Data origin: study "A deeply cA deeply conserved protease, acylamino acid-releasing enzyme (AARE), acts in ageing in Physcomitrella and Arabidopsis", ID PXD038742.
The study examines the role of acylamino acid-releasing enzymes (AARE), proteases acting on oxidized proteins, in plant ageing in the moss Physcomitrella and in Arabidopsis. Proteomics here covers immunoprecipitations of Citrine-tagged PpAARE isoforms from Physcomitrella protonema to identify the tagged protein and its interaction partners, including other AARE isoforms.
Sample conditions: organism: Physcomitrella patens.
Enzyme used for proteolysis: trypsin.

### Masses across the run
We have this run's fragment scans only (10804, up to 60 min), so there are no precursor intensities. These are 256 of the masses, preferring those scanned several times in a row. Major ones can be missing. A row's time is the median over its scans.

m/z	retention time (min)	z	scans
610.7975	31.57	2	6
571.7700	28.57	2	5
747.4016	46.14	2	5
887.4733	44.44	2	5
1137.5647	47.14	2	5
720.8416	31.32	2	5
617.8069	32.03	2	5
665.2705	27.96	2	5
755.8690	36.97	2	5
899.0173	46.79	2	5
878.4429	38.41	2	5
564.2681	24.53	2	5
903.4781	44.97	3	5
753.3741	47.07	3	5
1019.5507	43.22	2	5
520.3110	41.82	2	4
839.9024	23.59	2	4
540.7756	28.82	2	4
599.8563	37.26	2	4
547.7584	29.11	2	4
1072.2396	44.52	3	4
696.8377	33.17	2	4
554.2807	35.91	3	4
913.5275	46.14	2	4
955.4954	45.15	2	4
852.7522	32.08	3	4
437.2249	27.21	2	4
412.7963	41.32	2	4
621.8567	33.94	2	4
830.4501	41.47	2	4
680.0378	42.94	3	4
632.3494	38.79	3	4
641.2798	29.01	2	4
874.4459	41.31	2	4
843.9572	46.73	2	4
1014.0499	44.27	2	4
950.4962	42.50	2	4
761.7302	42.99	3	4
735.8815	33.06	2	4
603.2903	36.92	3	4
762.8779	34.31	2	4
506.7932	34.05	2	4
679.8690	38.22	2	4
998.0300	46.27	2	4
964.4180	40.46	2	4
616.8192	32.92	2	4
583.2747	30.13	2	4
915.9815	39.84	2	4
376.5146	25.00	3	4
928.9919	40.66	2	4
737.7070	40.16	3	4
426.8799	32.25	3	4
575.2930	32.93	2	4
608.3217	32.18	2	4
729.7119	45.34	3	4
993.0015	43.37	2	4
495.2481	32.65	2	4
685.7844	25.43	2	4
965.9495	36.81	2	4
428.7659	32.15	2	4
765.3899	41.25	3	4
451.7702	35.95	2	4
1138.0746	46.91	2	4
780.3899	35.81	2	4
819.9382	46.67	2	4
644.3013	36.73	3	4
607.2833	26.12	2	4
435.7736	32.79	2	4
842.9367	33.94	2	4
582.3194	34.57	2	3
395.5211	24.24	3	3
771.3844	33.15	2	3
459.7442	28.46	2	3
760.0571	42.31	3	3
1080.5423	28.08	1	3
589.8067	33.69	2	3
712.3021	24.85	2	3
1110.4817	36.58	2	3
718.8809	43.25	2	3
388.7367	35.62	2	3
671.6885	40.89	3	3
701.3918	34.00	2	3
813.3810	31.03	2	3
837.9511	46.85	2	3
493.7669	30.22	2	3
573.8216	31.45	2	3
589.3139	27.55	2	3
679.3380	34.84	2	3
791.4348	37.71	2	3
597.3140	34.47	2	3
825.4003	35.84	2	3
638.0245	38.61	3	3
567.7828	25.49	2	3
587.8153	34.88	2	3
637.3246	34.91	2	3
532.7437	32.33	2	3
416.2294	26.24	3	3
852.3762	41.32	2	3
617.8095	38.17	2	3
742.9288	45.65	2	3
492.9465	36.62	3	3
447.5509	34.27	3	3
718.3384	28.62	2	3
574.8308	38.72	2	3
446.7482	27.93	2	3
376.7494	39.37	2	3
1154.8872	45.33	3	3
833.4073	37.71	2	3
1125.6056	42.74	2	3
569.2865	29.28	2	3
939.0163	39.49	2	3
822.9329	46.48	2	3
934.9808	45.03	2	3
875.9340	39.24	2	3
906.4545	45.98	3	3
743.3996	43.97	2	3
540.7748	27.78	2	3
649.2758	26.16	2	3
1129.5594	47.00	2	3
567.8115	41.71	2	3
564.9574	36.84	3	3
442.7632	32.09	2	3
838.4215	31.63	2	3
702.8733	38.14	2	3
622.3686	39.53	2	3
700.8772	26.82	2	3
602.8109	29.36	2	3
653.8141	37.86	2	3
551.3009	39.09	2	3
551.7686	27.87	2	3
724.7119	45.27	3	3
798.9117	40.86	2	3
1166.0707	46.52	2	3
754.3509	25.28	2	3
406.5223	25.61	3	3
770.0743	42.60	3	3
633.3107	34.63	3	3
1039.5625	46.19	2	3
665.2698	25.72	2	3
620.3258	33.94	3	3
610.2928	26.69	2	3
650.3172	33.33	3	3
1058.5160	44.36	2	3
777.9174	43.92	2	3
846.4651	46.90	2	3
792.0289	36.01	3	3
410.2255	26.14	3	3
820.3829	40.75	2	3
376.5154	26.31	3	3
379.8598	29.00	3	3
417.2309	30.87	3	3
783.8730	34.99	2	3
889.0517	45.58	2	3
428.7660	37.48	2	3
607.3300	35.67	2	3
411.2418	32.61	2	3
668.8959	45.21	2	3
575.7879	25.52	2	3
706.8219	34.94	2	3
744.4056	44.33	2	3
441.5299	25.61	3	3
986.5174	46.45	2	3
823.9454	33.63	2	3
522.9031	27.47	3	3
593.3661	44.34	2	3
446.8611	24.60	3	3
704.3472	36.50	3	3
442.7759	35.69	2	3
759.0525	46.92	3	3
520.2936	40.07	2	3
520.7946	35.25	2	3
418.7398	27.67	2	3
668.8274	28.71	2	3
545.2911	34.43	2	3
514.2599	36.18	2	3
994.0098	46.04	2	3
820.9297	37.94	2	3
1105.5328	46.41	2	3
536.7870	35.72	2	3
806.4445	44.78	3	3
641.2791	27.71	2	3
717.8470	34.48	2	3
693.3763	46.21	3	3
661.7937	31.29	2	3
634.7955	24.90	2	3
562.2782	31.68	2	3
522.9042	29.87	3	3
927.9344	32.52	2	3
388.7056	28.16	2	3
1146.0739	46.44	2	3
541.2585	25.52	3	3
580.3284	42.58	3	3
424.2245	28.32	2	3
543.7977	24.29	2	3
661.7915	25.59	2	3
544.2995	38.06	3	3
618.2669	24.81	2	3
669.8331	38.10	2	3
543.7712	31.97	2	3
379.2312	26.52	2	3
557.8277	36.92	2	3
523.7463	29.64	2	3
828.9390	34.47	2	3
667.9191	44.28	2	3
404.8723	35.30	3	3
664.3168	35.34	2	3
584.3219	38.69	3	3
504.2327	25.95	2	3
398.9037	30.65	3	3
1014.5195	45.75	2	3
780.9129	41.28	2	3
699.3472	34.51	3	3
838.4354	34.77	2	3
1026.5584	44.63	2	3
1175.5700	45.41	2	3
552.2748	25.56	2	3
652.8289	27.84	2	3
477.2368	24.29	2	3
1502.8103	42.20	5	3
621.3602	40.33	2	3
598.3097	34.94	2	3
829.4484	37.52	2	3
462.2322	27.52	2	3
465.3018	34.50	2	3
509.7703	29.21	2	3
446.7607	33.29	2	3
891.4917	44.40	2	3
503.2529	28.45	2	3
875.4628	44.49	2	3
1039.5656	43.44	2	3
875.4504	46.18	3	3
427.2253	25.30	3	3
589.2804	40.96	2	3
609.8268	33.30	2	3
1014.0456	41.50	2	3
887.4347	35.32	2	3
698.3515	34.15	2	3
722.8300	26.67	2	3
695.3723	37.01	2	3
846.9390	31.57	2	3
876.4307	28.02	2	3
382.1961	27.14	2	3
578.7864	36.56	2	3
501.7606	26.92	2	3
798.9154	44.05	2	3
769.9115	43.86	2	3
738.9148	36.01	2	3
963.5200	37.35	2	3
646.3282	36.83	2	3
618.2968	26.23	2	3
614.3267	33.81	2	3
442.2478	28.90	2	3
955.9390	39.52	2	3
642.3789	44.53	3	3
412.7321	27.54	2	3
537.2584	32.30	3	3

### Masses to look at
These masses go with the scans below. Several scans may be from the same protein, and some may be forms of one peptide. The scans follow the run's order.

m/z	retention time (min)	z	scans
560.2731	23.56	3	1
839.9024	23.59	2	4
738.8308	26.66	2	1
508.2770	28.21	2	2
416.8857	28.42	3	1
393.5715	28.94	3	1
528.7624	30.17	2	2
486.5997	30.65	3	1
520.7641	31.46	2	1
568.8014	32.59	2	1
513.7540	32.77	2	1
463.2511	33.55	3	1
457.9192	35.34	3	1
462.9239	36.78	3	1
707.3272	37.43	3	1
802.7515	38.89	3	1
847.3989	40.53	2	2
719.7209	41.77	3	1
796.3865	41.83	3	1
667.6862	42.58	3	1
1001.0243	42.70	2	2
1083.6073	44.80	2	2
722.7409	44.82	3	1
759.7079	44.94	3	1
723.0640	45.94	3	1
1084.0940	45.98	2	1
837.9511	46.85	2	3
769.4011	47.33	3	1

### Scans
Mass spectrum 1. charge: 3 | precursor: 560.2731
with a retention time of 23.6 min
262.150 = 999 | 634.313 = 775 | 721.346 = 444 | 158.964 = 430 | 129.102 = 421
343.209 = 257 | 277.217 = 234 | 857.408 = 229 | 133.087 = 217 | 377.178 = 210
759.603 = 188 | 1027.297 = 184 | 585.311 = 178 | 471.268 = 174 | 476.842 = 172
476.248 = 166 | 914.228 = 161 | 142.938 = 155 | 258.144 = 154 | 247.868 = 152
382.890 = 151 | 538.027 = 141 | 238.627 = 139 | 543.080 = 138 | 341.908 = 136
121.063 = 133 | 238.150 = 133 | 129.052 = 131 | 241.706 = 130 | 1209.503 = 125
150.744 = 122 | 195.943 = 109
What each peak is:
y4++	238.627
internal GTV	258.144
y2	262.150
y3	377.178
y4	476.248
y6	634.313
y7	721.346
b9	857.408
Match: GKQVSGEGNTSGTVDSR
Probability correct: 0.90
Other candidates: none

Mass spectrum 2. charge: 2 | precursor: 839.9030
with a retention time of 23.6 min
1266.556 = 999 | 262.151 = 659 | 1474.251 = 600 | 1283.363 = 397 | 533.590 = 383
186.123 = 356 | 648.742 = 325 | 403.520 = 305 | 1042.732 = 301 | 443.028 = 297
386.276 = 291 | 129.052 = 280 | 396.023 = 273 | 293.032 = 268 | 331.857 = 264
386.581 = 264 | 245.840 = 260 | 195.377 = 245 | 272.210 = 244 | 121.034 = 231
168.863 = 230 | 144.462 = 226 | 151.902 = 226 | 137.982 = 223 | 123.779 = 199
What each peak is:
b2	186.123
y2	262.151
y13	1266.556
Match: GKQVSGEGNTSGTVDSR
Probability correct: 0.60
Other candidates: none

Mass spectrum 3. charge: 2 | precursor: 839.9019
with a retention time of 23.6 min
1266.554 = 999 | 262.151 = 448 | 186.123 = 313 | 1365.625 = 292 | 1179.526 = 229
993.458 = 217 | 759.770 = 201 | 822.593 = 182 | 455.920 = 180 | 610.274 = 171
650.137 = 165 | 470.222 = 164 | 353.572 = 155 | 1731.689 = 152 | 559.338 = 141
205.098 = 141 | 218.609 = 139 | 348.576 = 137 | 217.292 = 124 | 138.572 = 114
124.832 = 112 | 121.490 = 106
What each peak is:
b2	186.123
y2	262.151
y10	993.458
y12	1179.526
y13	1266.554
y14	1365.625
Match: GKQVSGEGNTSGTVDSR
Probability correct: 0.90
Other candidates: none

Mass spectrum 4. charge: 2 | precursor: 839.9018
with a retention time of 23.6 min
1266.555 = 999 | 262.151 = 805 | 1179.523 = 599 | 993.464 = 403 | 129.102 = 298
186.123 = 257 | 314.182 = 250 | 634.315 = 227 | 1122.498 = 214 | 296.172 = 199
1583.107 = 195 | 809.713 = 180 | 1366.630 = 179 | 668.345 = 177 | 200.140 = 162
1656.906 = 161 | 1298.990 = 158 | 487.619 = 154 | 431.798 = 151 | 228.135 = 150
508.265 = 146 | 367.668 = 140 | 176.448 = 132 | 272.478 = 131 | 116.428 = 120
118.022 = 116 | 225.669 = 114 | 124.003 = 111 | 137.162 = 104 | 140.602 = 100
Same precursor as scan 3 and at about the same time. Recurring here: that scan's b2, y2, y10, y12 and y13.
What each peak is:
b2	186.123
internal QV-CO	200.140
internal QV	228.135
y2	262.151
b3-H2O	296.172
b3	314.182
y6	634.315
y10	993.464
y11	1122.498
y12	1179.523
y13	1266.555
Match: GKQVSGEGNTSGTVDSR
Probability correct: 0.99
Other candidates: none

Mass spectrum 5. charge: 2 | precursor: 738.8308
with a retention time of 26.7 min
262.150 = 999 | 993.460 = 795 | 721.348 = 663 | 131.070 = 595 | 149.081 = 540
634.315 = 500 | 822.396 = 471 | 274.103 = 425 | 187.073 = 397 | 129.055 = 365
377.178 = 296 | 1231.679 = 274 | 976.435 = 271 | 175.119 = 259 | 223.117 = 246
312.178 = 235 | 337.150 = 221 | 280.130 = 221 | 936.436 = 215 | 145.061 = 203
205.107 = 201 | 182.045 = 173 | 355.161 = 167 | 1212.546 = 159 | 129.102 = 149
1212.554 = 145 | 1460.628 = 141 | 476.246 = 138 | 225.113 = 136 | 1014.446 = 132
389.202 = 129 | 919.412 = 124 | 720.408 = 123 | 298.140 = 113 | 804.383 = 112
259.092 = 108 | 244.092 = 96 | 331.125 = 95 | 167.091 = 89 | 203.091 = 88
Against scan 4, the neutral mass is about 202.14 Da lighter. Recurring here: scan 4's y2, y6 and y10.
What each peak is:
internal SG	145.061
y1	175.119
internal GE	187.073
internal GEG	244.092
y2	262.150
internal SGE	274.103
b3-H2O	280.130
b3	298.140
internal SGEG	331.125
b4-H2O	337.150
b4	355.161
y3	377.178
y4	476.246
y6	634.315
y7	721.348
y8-H2O	804.383
y8	822.396
y9-NH3	919.412
y9	936.436
y10-NH3	976.435
y10	993.460
Match: [Gln->pyro-Glu]-QVSGEGNTSGTVDSR
Probability correct: 0.99
Other candidates: none

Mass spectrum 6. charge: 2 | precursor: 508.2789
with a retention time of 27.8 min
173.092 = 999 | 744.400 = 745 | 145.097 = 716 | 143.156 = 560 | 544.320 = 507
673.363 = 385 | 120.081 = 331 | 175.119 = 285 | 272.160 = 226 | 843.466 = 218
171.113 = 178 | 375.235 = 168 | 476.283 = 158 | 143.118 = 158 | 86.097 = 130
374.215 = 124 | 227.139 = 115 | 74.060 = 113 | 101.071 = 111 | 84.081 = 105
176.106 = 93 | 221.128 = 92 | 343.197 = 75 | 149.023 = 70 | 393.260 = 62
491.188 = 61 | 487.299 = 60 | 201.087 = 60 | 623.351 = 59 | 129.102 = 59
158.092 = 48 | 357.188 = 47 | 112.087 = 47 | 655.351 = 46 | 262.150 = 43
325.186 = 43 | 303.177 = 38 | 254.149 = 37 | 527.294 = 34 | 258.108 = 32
What each peak is:
a1	74.060
Imm-L/I	86.097
Imm-Q	101.071
Imm-R-NH3	112.087
internal AV-CO	143.118
a2	145.097
y1-NH3	158.092
internal AV	171.113
b2	173.092
y1	175.119
internal AE	201.087
b3-H2O	254.149
internal AEG	258.108
b3	272.160
y2	303.177
b4-H2O	325.186
b4	343.197
y3-NH3	357.188
y3	374.215
y4	487.299
y5-NH3	527.294
y5	544.320
y6-H2O	655.351
y6	673.363
y7	744.400
y8	843.466
Match: TAVAEGLAQR
Probability correct: 0.99
Other candidates: none

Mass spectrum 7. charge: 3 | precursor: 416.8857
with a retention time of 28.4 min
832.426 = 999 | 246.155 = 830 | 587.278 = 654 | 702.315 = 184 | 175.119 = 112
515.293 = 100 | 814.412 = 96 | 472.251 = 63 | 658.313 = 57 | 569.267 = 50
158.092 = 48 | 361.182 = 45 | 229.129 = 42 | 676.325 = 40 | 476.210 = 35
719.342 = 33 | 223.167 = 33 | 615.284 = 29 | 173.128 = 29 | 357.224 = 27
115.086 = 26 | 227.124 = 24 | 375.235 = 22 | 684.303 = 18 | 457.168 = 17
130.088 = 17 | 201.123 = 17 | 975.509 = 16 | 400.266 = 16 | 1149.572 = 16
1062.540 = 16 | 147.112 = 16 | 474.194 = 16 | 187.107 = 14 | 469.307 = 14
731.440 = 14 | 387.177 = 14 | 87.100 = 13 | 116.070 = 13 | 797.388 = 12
What each peak is:
y1-NH3	130.088
y1	147.112
b2	187.107
y6	731.440
y8	975.509
y9	1062.540
y10	1149.572
Match: VSSDESDRLLK
Probability correct: 0.90
Other candidates: none

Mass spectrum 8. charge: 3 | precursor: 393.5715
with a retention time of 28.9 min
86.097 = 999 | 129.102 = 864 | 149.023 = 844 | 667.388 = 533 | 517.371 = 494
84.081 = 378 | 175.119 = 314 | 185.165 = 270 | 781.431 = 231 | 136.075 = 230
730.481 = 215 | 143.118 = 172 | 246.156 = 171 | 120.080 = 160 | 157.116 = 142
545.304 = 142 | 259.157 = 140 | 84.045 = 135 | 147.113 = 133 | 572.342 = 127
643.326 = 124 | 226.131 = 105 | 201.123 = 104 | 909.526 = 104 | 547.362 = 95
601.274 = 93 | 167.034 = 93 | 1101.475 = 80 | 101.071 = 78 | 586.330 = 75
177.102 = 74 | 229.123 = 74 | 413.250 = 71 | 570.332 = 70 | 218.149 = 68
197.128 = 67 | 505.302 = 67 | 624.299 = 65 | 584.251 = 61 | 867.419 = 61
What each peak is:
Imm-K-NH3	84.081
Imm-L/I	86.097
a2	129.102
internal GLKN	413.250
y5	570.332
y6	667.388
y7	781.431
y8	909.526
Match: VGLKNPNRPIA
Probability correct: 0.85
Other candidates: none

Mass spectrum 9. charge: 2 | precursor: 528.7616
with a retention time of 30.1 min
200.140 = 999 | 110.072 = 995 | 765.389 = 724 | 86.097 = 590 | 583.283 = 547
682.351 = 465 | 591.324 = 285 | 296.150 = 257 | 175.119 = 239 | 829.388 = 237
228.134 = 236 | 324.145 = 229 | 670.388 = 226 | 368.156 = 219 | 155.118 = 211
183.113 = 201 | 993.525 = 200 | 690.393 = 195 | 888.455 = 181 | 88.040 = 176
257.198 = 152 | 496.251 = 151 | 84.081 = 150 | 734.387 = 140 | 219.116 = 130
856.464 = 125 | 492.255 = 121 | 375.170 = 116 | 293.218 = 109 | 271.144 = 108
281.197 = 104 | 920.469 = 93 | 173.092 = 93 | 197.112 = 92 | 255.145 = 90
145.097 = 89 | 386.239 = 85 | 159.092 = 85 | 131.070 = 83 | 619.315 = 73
What each peak is:
Imm-L/I	86.097
y1	175.119
a2	200.140
b2	228.134
b3	375.170
y4	496.251
y5	583.283
y6	682.351
y7-CH4SO	765.389
y7	829.388
Match: NIM[Oxidation]VSSYAR
Probability correct: 0.99
Other candidates: none

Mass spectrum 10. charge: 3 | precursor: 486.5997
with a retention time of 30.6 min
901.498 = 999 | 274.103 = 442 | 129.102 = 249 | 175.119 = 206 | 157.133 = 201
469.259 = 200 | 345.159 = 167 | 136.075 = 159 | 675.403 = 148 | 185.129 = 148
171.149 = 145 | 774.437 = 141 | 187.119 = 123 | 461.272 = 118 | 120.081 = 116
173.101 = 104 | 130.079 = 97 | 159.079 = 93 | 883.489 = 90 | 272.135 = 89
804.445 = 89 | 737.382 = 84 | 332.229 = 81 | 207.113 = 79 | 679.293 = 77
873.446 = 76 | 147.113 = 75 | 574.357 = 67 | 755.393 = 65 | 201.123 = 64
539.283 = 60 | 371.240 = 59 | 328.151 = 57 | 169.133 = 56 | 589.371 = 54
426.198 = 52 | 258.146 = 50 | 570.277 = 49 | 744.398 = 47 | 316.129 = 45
What each peak is:
y1-H2O	129.102
y1	147.113
a2	157.133
b2	185.129
internal TGD	274.103
internal PET	328.151
y3	332.229
y4	461.272
b6-H2O	539.283
internal PETIE	570.277
y5	574.357
y6	675.403
y7	804.445
y8-H2O	883.489
y8	901.498
Match: IATGDVPETIEGKK
Probability correct: 0.99
Other candidates: none

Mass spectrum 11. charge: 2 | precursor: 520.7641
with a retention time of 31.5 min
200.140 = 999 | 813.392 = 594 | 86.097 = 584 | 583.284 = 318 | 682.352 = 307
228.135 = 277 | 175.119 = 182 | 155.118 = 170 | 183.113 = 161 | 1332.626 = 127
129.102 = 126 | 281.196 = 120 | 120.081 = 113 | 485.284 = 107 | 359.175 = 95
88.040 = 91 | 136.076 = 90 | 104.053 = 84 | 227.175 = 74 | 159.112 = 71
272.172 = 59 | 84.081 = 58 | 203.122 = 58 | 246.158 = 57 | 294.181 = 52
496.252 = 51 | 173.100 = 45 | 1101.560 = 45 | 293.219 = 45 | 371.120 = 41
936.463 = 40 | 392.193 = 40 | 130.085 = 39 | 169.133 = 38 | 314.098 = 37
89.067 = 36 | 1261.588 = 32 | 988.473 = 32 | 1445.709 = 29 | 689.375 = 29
Relative to scan 9, this peptide measures about 16.00 Da lighter. Recurring here: that scan's b2, y1, y4, y5 and y6. Shifted by that mass: scan 9's b3 to 359.175, y7 to 813.392.
What each peak is:
Imm-L/I	86.097
Imm-M	104.053
Imm-Y	136.076
y1	175.119
a2	200.140
b2	228.135
y2	246.158
b3	359.175
y3-NH3	392.193
y4	496.252
y5	583.284
y6	682.352
y7	813.392
Match: NIMVSSYAR
Probability correct: 0.99
Other candidates: none

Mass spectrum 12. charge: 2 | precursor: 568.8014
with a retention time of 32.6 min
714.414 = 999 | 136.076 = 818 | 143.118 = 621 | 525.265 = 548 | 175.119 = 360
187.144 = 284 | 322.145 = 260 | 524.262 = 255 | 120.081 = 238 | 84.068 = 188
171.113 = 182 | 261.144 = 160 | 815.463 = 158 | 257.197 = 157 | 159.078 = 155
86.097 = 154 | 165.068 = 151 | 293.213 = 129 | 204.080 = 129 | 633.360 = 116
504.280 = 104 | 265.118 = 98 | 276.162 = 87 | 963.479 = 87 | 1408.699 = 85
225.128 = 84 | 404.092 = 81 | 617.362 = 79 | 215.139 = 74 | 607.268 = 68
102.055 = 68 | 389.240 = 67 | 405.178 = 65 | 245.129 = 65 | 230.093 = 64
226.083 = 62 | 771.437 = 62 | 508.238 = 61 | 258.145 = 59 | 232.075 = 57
What each peak is:
Imm-L/I	86.097
Imm-E	102.055
Imm-Y	136.076
b2	159.078
y1	175.119
internal LT-CO	187.144
internal LT	215.139
internal YT	265.118
b3	322.145
b4-H2O	405.178
y4	504.280
y5	617.362
y6	714.414
y7	815.463
Match: TGYTPLTVER
Probability correct: 0.99
Other candidates: none

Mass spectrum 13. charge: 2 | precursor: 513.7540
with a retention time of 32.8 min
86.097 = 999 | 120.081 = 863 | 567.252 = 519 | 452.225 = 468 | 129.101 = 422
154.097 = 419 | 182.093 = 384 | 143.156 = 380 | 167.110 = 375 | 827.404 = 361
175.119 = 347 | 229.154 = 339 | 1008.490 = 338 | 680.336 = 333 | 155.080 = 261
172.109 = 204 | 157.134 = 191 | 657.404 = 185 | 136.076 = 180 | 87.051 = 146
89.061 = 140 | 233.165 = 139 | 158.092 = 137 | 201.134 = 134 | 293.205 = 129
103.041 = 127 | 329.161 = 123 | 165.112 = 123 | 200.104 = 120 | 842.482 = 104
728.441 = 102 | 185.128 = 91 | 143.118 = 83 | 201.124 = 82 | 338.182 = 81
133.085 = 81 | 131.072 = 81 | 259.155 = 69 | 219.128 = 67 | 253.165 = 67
What each peak is:
Imm-L/I	86.097
Imm-F	120.081
Imm-Y	136.076
y1-NH3	158.092
a2	172.109
y1	175.119
b2-H2O	182.093
b2	200.104
b3-H2O	329.161
y2	338.182
y3	452.225
y4	567.252
y5	680.336
y6	827.404
Match: QAFLDNYR
Probability correct: 0.99
Other candidates: none

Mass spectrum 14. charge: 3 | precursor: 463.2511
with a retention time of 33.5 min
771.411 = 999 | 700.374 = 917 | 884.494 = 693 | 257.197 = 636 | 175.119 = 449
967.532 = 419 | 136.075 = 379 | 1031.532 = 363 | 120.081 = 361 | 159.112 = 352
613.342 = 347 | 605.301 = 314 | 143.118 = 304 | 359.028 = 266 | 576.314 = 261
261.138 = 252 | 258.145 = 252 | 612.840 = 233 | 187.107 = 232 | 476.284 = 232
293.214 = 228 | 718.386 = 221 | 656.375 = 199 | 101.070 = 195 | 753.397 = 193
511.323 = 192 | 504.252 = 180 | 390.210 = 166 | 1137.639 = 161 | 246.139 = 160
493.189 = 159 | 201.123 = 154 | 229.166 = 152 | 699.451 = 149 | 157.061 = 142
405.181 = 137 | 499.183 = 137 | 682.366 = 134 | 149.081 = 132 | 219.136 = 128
What each peak is:
a2	159.112
y1	175.119
b2	187.107
internal SI	201.123
internal SGL	258.145
internal SGLM[Oxidation]	405.181
y4	476.284
b5	504.252
y5	613.342
y6-H2O	682.366
y6	700.374
y7-H2O	753.397
y7	771.411
y8	884.494
y9-CH4SO	967.532
y9	1031.532
y11-CH4SO	1137.639
Match: VSGLM[Oxidation]LASHTSIR
Probability correct: 0.99
Other candidates: none

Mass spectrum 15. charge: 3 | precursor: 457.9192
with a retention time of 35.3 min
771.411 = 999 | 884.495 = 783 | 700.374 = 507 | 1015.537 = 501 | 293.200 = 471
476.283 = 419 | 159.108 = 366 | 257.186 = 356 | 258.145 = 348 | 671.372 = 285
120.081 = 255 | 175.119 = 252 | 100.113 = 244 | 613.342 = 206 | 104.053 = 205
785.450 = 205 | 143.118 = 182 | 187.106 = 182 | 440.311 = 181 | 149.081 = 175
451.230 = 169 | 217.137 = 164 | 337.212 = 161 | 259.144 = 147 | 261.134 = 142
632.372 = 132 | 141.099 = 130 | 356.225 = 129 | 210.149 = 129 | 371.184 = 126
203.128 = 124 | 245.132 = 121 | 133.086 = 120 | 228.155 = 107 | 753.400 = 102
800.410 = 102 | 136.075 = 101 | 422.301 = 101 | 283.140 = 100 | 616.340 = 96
Against scan 14, the neutral mass is about 16.00 Da lighter. The peaks in common include scan 14's b2, y1, y4, y5, y6, y7 and y8. Moved by the same mass: scan 14's y9 to 1015.537.
What each peak is:
Imm-M	104.053
y1	175.119
b2	187.106
internal LM-CO	217.137
internal LM	245.132
internal SGL	258.145
y4	476.283
y5	613.342
y6	700.374
y7-H2O	753.400
y7	771.411
y8	884.495
y9	1015.537
Match: VSGLMLASHTSIR
Probability correct: 0.99
Other candidates: none

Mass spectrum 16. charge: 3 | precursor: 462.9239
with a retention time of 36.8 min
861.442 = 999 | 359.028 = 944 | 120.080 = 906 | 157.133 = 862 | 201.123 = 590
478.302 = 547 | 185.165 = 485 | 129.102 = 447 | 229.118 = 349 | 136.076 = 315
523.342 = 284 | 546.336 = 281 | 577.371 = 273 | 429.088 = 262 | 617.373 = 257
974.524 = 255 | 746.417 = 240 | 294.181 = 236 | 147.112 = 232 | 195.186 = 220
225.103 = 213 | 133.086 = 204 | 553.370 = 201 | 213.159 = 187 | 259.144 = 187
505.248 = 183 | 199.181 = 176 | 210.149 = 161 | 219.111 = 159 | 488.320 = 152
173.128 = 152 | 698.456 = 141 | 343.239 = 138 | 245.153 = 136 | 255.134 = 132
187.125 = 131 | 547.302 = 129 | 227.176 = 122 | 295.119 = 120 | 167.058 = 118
What each peak is:
a2	157.133
y5	546.336
y6	617.373
y7	746.417
y8	861.442
y9	974.524
Match: AIDLIDEAGSKVR
Probability correct: 0.90
Other candidates: none

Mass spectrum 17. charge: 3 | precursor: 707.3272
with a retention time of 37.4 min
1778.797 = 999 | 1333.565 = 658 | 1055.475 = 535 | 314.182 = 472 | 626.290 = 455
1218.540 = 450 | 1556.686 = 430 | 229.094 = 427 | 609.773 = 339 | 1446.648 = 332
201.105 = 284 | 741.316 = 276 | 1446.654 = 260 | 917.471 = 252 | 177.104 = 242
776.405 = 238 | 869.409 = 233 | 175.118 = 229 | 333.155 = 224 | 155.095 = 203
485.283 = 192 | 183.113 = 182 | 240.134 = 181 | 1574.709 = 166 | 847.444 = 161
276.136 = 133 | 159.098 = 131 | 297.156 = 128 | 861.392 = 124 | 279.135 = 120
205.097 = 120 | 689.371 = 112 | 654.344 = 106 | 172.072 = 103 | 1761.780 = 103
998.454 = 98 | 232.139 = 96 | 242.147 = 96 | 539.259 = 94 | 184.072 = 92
What each peak is:
b3	172.072
y1	175.118
internal GF-CO	177.104
internal GF	205.097
b4	229.094
internal FQ	276.136
internal GFQ	333.155
y4	539.259
y10++	609.773
y5	626.290
y6	741.316
y14++	861.392
y7	869.409
y8	998.454
y9	1055.475
y10	1218.540
y11	1333.565
y12	1446.648
y13-H2O	1556.686
y13	1574.709
y15-NH3	1761.780
y15	1778.797
Match: GGGGIGFQLDYGEKDSSYNR
Probability correct: 0.99
Other candidates: none

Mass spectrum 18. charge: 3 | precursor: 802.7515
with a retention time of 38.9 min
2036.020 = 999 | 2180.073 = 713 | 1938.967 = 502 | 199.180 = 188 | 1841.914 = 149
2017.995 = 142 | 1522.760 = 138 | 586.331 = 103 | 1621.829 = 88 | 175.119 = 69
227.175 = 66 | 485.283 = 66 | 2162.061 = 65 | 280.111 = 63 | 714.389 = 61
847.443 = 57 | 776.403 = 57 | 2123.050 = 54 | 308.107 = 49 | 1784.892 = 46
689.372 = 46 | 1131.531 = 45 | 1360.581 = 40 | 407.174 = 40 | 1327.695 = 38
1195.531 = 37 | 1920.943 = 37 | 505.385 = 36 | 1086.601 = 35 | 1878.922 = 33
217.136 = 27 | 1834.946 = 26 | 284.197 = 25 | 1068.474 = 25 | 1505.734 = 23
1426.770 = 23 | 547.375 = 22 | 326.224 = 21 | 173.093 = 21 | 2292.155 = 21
What each peak is:
y1	175.119
a2	199.180
b2	227.175
b3	284.197
y6-NH3	714.389
y10	1086.601
y14-NH3	1505.734
y14	1522.760
y15	1621.829
y16	1784.892
y17	1841.914
y18-H2O	1920.943
y18	1938.967
y19-H2O	2017.995
y19	2036.020
y20	2123.050
y21-H2O	2162.061
y21	2180.073
Match: LIGSPPGYVGYSEGGQLTEAVRR
Probability correct: 0.90
Other candidates: none

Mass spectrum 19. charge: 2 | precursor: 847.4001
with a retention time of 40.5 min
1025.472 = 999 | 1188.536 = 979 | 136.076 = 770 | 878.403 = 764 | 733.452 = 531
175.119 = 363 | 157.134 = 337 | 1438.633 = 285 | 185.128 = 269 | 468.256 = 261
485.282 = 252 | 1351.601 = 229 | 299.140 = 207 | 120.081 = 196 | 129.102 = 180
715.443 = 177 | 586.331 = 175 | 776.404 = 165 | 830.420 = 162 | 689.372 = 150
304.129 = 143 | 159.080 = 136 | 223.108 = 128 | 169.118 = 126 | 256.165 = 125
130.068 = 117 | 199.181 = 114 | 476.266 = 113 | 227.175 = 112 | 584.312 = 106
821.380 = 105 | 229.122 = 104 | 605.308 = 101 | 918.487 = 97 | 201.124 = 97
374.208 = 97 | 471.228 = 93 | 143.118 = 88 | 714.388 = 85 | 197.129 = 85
What each peak is:
Imm-F	120.081
Imm-Y	136.076
a2	157.134
y1	175.119
b2	185.128
b3	256.165
y4	476.266
y5	605.308
y7	821.380
y8	878.403
y9	1025.472
y10	1188.536
y11	1351.601
y12	1438.633
Match: ALASYYFGSEEAMVR
Probability correct: 0.99
Other candidates: none

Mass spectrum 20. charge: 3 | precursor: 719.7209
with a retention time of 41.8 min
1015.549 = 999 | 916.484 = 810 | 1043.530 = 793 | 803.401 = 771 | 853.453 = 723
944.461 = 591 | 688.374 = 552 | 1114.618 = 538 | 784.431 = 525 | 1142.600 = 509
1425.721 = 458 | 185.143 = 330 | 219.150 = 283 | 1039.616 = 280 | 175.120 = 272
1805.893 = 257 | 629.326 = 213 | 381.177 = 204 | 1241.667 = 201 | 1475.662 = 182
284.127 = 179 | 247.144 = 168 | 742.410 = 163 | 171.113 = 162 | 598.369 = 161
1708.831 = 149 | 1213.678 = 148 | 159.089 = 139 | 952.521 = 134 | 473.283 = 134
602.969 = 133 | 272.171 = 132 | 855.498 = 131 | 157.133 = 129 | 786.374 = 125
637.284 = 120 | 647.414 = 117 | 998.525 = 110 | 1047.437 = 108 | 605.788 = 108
What each peak is:
y1	175.120
y4	473.283
b5	598.369
y6	688.374
b7	784.431
y7-NH3	786.374
y7	803.401
y8	916.484
b8	944.461
y9-NH3	998.525
y9	1015.549
b9	1043.530
y10	1114.618
b10	1142.600
a11	1213.678
b11	1241.667
Match: RLTLNADC[Carbamidomethyl]VVVLDNTALNR
Probability correct: 0.99
Other candidates: none

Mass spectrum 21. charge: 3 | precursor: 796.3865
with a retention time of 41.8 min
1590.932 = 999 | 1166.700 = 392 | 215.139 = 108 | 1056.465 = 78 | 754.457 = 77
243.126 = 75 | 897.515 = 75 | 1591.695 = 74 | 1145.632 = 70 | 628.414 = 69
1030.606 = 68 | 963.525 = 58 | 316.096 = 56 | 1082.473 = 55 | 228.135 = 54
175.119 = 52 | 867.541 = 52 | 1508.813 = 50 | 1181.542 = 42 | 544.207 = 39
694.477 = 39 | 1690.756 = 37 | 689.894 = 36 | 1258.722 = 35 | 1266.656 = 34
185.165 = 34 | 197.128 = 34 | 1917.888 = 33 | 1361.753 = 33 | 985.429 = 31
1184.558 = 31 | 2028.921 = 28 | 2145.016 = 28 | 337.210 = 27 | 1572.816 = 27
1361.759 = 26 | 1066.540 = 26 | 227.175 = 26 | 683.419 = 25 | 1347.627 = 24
What each peak is:
a2	215.139
y8	985.429
y9	1056.465
y10	1184.558
y11	1347.627
y13	1591.695
y14	1690.756
y16	1917.888
y17-NH3	2028.921
y18	2145.016
Match: EIVQNLVDEYKAC[Carbamidomethyl]ESADYIK
Probability correct: 0.90
Other candidates: none
Likely also present: VIPDIRPGDVIQLR (2+, m/z 795.97): y1 175.119, y5 628.414, y8 897.515, b9 963.525, y10 1166.700

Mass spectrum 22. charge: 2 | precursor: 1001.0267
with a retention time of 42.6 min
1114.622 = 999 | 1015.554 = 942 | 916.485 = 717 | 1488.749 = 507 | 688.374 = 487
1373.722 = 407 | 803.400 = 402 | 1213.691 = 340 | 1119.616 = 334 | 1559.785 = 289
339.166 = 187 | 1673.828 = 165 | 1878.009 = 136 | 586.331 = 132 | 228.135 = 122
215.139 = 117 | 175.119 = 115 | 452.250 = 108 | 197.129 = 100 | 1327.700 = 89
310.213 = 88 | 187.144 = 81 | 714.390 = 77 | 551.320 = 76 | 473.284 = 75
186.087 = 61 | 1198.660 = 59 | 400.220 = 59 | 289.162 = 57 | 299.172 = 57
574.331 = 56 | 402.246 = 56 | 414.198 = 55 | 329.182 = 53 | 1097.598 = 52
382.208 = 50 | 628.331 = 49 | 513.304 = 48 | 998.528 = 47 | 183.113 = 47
Compared with scan 20, this peptide measures about 156.10 Da lighter. Shared peaks include that scan's y1, y4, y6, y7, y8, y9 and y10. Moved by the same mass: scan 20's b7 to 628.331 (b6 here).
What each peak is:
y1	175.119
internal NA	186.087
a2	187.144
b2-H2O	197.129
b2	215.139
internal LN	228.135
y2	289.162
internal LNA	299.172
b3-H2O	310.213
internal TLN	329.182
internal TLNA	400.220
y3	402.246
internal LNAD	414.198
y4	473.284
b5	513.304
y5	574.331
b6	628.331
y6	688.374
y7	803.400
y8	916.485
y9-NH3	998.528
y9	1015.554
y10-NH3	1097.598
y10	1114.622
b11	1198.660
y11	1213.691
y12	1373.722
y13	1488.749
y14	1559.785
y15	1673.828
Match: LTLNADC[Carbamidomethyl]VVVLDNTALNR
Probability correct: 0.99
Other candidates: none

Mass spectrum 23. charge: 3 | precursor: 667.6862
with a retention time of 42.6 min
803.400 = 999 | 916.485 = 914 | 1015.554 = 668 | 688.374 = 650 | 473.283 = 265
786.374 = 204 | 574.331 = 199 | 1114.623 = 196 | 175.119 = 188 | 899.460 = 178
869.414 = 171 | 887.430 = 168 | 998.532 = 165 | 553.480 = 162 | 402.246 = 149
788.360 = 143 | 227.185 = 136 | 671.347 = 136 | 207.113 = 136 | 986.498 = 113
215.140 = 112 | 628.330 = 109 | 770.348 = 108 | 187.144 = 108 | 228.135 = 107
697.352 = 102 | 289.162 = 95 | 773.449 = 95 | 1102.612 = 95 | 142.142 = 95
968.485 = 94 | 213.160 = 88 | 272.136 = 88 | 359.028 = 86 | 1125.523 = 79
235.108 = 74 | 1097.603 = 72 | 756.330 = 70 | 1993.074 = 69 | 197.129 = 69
Same neutral mass as scan 22, at another charge and at about the same time. Recurring here: scan 22's y3, y4, y5, y6, y7, y8, y9 and y10.
What each peak is:
y1	175.119
a2	187.144
b2-H2O	197.129
internal VL	213.160
b2	215.140
internal LN	228.135
y2-NH3	272.136
y2	289.162
y3	402.246
y4	473.283
y5	574.331
b6	628.330
y6-NH3	671.347
y6	688.374
b7-H2O	770.348
y7-NH3	786.374
b7	788.360
y7	803.400
b8-H2O	869.414
b8	887.430
y8-NH3	899.460
y8	916.485
b9-H2O	968.485
b9	986.498
y9-NH3	998.532
y9	1015.554
y10-NH3	1097.603
y10	1114.623
Match: LTLNADC[Carbamidomethyl]VVVLDNTALNR
Probability correct: 0.99
Other candidates: none

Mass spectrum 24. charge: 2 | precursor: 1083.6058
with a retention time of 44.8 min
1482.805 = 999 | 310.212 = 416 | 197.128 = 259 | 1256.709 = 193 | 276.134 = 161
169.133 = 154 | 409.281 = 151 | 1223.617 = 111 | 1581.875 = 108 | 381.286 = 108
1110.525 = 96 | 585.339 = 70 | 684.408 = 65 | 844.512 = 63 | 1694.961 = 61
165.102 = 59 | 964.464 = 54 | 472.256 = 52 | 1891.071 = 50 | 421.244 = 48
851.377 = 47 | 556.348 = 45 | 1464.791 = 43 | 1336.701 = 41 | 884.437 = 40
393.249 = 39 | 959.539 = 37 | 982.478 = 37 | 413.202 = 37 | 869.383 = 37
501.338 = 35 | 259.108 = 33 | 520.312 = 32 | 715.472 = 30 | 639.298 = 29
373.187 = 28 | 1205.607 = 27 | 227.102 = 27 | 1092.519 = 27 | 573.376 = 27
What each peak is:
internal PV-CO	169.133
internal PV	197.128
internal PE	227.102
b2-NH3	259.108
b2	276.134
internal PVL	310.212
b3	373.187
internal PVLV	409.281
internal PTVD	413.202
b4	472.256
y4	501.338
b5	585.339
internal PEPTVD	639.298
b6	684.408
y6	715.472
y7	844.512
y8	959.539
y11	1256.709
y13-H2O	1464.791
y13	1482.805
y14	1581.875
y15	1694.961
y17	1891.071
Match: FQPVLVPEPTVDETIQILK
Probability correct: 0.99
Other candidates: none

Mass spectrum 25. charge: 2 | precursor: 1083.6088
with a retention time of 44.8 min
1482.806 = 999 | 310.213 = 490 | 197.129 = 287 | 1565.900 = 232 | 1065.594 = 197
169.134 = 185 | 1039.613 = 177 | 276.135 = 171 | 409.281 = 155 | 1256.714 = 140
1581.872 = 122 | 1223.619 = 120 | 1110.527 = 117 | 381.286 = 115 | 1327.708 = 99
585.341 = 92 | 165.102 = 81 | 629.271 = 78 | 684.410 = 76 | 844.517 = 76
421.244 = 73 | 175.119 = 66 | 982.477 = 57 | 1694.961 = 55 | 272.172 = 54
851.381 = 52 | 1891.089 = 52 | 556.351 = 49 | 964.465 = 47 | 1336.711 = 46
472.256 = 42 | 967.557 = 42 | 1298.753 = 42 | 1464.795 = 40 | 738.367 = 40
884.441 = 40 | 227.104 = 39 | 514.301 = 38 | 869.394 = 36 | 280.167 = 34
The same precursor as scan 24 and at about the same time. Shared peaks include scan 24's b5, b6, y7, y11, y13, y14, y15 and y17.
What each peak is:
b2	276.135
internal PVL	310.213
internal PVLV	409.281
b4	472.256
b5	585.341
b6	684.410
y7	844.517
y11	1256.714
y13-H2O	1464.795
y13	1482.806
y14	1581.872
y15	1694.961
y17	1891.089
Match: FQPVLVPEPTVDETIQILK
Probability correct: 0.90
Other candidates: none

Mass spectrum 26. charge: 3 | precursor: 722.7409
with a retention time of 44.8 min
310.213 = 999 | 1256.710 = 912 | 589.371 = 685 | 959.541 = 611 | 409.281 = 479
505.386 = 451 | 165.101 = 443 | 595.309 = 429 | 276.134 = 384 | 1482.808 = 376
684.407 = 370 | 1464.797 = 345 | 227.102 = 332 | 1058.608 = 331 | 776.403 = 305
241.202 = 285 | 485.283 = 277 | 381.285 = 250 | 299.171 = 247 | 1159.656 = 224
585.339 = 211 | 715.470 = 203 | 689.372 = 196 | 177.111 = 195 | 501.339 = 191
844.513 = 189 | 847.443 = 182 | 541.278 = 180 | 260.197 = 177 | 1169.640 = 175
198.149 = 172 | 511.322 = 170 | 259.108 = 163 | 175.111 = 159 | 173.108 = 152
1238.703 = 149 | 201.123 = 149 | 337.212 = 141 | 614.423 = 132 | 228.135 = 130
Same neutral mass as scan 25, in a different charge state and at about the same time. Recurring here: scan 25's b2, b5, b6, y7, y11 and y13.
What each peak is:
internal TV	201.123
internal PE	227.102
b2-NH3	259.108
y2	260.197
b2	276.134
internal PVL	310.213
internal PVLV	409.281
y4	501.339
b5	585.339
y5	614.423
b6	684.407
y6	715.470
y7	844.513
y8	959.541
y9	1058.608
y10	1159.656
y11-H2O	1238.703
y11	1256.710
y13-H2O	1464.797
y13	1482.808
Match: FQPVLVPEPTVDETIQILK
Probability correct: 0.99
Other candidates: none

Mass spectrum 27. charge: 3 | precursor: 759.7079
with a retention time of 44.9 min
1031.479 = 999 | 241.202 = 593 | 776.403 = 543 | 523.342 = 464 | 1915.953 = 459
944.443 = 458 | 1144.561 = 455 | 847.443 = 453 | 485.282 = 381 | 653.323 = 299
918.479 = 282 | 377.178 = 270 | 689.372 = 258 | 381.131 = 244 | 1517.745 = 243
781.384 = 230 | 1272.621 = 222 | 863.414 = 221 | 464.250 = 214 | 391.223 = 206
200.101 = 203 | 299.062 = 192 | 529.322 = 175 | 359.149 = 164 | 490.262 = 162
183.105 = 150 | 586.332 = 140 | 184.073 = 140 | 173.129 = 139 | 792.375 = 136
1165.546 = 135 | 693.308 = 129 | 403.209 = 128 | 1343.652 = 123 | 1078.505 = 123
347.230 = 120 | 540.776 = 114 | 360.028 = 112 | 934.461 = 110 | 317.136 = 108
What each peak is:
y3	377.178
y4	490.262
y5	653.323
b6	693.308
y6	781.384
b7	792.375
b8	863.414
y7	944.443
y8	1031.479
y9	1144.561
y10	1272.621
y11	1343.652
Match: YTDEALVAAAQLSYQYISDR
Probability correct: 0.99
Other candidates: none

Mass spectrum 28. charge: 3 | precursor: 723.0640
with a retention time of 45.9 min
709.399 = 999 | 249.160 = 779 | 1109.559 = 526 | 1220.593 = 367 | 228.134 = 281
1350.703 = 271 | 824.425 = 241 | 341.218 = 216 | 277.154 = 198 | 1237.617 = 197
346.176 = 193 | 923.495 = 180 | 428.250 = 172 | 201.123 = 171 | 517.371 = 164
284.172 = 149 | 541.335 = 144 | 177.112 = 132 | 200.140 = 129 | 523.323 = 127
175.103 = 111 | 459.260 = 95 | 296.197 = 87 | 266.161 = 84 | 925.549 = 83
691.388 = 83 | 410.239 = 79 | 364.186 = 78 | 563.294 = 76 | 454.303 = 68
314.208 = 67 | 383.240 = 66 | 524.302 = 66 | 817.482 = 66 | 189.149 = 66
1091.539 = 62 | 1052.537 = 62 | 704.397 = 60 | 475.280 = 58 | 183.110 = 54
What each peak is:
internal LN-CO	200.140
internal IS	201.123
internal LN	228.134
a2	249.160
y2-H2O	266.161
b2	277.154
y2	284.172
internal ISI-H2O	296.197
internal ISI	314.208
internal ILN	341.218
b3-H2O	346.176
b3	364.186
y3	383.240
internal SILN	428.250
internal ILNI	454.303
b4-H2O	459.260
internal PTQVH	563.294
y6-H2O	691.388
b6	704.397
y6	709.399
b7	817.482
y7	824.425
y8	923.495
y9	1052.537
y10-H2O	1091.539
y10	1109.559
y11-NH3	1220.593
y11	1237.617
y12	1350.703
Match: YISILNIIQGEVDPTQVHK
Probability correct: 0.99
Other candidates: none

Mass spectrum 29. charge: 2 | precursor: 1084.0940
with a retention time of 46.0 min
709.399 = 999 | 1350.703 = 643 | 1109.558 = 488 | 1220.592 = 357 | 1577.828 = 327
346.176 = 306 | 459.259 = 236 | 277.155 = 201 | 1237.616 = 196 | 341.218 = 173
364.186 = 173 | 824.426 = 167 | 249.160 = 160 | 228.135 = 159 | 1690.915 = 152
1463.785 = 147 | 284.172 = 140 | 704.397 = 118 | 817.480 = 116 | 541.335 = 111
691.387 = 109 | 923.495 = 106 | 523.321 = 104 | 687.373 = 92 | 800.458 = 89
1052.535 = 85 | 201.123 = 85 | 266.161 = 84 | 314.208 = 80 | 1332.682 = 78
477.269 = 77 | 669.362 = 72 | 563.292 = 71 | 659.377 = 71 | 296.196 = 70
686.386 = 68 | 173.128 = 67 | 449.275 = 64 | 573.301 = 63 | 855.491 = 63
The same neutral mass as scan 28, at another charge and at about the same time. Shared peaks include scan 28's y2, y6, y7, y8, y9, y10, y11 and y12.
What each peak is:
internal IS-CO	173.128
internal IS	201.123
internal LN	228.135
a2	249.160
y2-H2O	266.161
b2	277.155
y2	284.172
internal ISI-H2O	296.196
internal ISI	314.208
internal ILN	341.218
b3-H2O	346.176
b3	364.186
a4	449.275
b4-H2O	459.259
b4	477.269
internal PTQVH	563.292
b6-H2O	686.386
b6-NH3	687.373
y6-H2O	691.387
b6	704.397
y6	709.399
b7-NH3	800.458
b7	817.480
y7	824.426
y8	923.495
y9	1052.535
y10	1109.558
y11-NH3	1220.592
y11	1237.616
y12-H2O	1332.682
y12	1350.703
y13	1463.785
y14	1577.828
y15	1690.915
Match: YISILNIIQGEVDPTQVHK
Probability correct: 0.99
Other candidates: none

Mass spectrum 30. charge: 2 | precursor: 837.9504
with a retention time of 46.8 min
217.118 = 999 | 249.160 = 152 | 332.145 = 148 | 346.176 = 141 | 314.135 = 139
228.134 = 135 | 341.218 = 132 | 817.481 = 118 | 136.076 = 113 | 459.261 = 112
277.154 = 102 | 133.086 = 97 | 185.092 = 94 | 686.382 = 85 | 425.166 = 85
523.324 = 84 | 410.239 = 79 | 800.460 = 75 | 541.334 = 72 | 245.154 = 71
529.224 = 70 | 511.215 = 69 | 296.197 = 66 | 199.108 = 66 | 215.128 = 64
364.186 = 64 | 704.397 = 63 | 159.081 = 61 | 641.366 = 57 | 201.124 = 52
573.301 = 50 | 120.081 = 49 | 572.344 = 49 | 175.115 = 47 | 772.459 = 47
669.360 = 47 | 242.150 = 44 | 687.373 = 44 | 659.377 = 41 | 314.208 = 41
Relative to scan 28, the neutral mass is about 492.28 Da lighter. Shared peaks include scan 28's b2, b3, b6 and b7. Shifted by that mass: scan 28's y6 to 217.118 (y2 here), y7 to 332.145 (y3 here).
What each peak is:
Imm-Y	136.076
y2-H2O	199.108
internal IS	201.124
y2	217.118
internal LN	228.134
internal IQ	242.150
a2	249.160
b2	277.154
internal ISI-H2O	296.197
y3-H2O	314.135
internal ISI	314.208
y3	332.145
internal ILN	341.218
b3-H2O	346.176
b3	364.186
b4-H2O	459.261
b5-H2O	572.344
b6-H2O	686.382
b6-NH3	687.373
b6	704.397
b7-NH3	800.460
b7	817.481
Match: YISILNIIQGEVDPT
Probability correct: 0.90
Other candidates: none

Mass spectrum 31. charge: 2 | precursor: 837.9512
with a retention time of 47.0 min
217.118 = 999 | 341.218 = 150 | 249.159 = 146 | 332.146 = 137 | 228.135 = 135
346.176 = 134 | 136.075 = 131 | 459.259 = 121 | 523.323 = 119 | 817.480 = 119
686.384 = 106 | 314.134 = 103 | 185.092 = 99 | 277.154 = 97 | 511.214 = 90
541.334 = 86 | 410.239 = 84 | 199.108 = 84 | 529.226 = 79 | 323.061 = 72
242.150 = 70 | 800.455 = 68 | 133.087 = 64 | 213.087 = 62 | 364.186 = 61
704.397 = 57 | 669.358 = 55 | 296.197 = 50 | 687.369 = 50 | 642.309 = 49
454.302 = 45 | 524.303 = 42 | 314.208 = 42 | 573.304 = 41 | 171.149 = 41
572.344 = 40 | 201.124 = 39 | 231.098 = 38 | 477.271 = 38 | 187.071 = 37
The same precursor as scan 30 and at about the same time. Recurring here: scan 30's b2, b3, b6, b7, y2 and y3.
What each peak is:
Imm-Y	136.075
internal DP-CO	185.092
internal GE	187.071
y2-H2O	199.108
internal IS	201.124
internal DP	213.087
y2	217.118
internal LN	228.135
internal IQ	242.150
a2	249.159
b2	277.154
internal ISI-H2O	296.197
y3-H2O	314.134
internal ISI	314.208
y3	332.146
internal ILN	341.218
b3-H2O	346.176
b3	364.186
internal ILNI	454.302
b4-H2O	459.259
b4	477.271
b5-H2O	572.344
b6-H2O	686.384
b6-NH3	687.369
b6	704.397
b7-NH3	800.455
b7	817.480
Match: YISILNIIQGEVDPT
Probability correct: 0.99
Other candidates: none

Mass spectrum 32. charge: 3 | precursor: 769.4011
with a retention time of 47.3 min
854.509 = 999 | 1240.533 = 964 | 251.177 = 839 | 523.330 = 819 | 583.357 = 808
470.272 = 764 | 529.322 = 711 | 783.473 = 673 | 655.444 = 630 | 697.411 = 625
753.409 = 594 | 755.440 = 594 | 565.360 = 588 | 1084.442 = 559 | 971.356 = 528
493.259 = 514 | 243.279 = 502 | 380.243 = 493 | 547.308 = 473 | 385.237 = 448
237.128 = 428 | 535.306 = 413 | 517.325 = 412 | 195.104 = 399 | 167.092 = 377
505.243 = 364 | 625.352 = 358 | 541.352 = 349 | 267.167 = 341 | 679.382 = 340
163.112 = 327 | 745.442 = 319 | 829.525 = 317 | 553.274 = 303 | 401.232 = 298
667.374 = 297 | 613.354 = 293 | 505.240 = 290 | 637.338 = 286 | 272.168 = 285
What each peak is:
y4	470.272
y5	583.357
y7	783.473
y8	854.509
b8	971.356
b9	1084.442
b11	1240.533
Match: YPGYM[Oxidation]NNDLVGLVASLIPTPR
Probability correct: 0.90
Other candidates: none

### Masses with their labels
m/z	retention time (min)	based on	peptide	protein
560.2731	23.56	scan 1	GKQVSGEGNTSGTVDSR	TUBG1
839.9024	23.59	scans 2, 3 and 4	GKQVSGEGNTSGTVDSR	TUBG1
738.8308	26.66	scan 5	[Gln->pyro-Glu]-QVSGEGNTSGTVDSR	TUBG1
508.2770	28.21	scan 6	TAVAEGLAQR	Clp R domain-containing protein (A0A2K1KKS6)
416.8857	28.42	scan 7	VSSDESDRLLK	Clp R domain-containing protein (A0A2K1KKS6)
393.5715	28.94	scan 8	VGLKNPNRPIA	Clp R domain-containing protein (A0A2K1KKS6)
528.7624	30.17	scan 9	NIM[Oxidation]VSSYAR	TUBG1
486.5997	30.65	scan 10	IATGDVPETIEGKK	a variant or close relative of Clp R domain-containing protein (A0A2K1KKS6)
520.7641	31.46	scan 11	NIMVSSYAR	TUBG1
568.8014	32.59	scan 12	TGYTPLTVER	TUBG1
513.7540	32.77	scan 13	QAFLDNYR	TUBG1
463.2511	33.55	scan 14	VSGLM[Oxidation]LASHTSIR	TUBG1
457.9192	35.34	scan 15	VSGLMLASHTSIR	TUBG1
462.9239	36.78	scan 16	AIDLIDEAGSKVR	Clp R domain-containing protein (A0A2K1KKS6)
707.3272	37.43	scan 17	GGGGIGFQLDYGEKDSSYNR	Clp R domain-containing protein (A0A2K1KKS6)
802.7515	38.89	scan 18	LIGSPPGYVGYSEGGQLTEAVRR	Clp R domain-containing protein (A0A2K1KKS6)
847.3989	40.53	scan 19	ALASYYFGSEEAMVR	Clp R domain-containing protein (A0A2K1KKS6)
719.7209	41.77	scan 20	RLTLNADC[Carbamidomethyl]VVVLDNTALNR	TUBG1
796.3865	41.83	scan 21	EIVQNLVDEYKAC[Carbamidomethyl]ESADYIK	TUBG1
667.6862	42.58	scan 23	LTLNADC[Carbamidomethyl]VVVLDNTALNR	TUBG1
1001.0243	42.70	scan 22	LTLNADC[Carbamidomethyl]VVVLDNTALNR	TUBG1
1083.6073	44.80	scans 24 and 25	FQPVLVPEPTVDETIQILK	a variant or close relative of Clp R domain-containing protein (A0A2K1KKS6)
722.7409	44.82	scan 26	FQPVLVPEPTVDETIQILK	a variant or close relative of Clp R domain-containing protein (A0A2K1KKS6)
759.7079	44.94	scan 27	YTDEALVAAAQLSYQYISDR	Clp R domain-containing protein (A0A2K1KKS6)
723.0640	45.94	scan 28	YISILNIIQGEVDPTQVHK	TUBG1
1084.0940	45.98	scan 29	YISILNIIQGEVDPTQVHK	TUBG1
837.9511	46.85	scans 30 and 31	YISILNIIQGEVDPT	TUBG1
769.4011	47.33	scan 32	YPGYM[Oxidation]NNDLVGLVASLIPTPR	TUBG1

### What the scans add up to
- Scans 1, 3, 4, 5, 9, 11, 12, 13, 14, 15, 20, 21, 22, 23, 28, 29, 30, 31 and 32: 12 peptides of Tubulin gamma chain (TUBG1, Q9XFG3, Physcomitrium patens). These scans cover residues 194-212, 245-265, 271-280, 302-310, 319-337, 375-387, 404-411, 429-448 and 455-471 of its 475 residues. Scan 2 may belong here too.
- Scans 6, 7, 8, 10, 16, 17, 18, 19, 24, 25, 26 and 27: 10 peptides of Clp R domain-containing protein (LOC112282376, A0A2K1KKS6, Physcomitrium patens) or of its close relatives.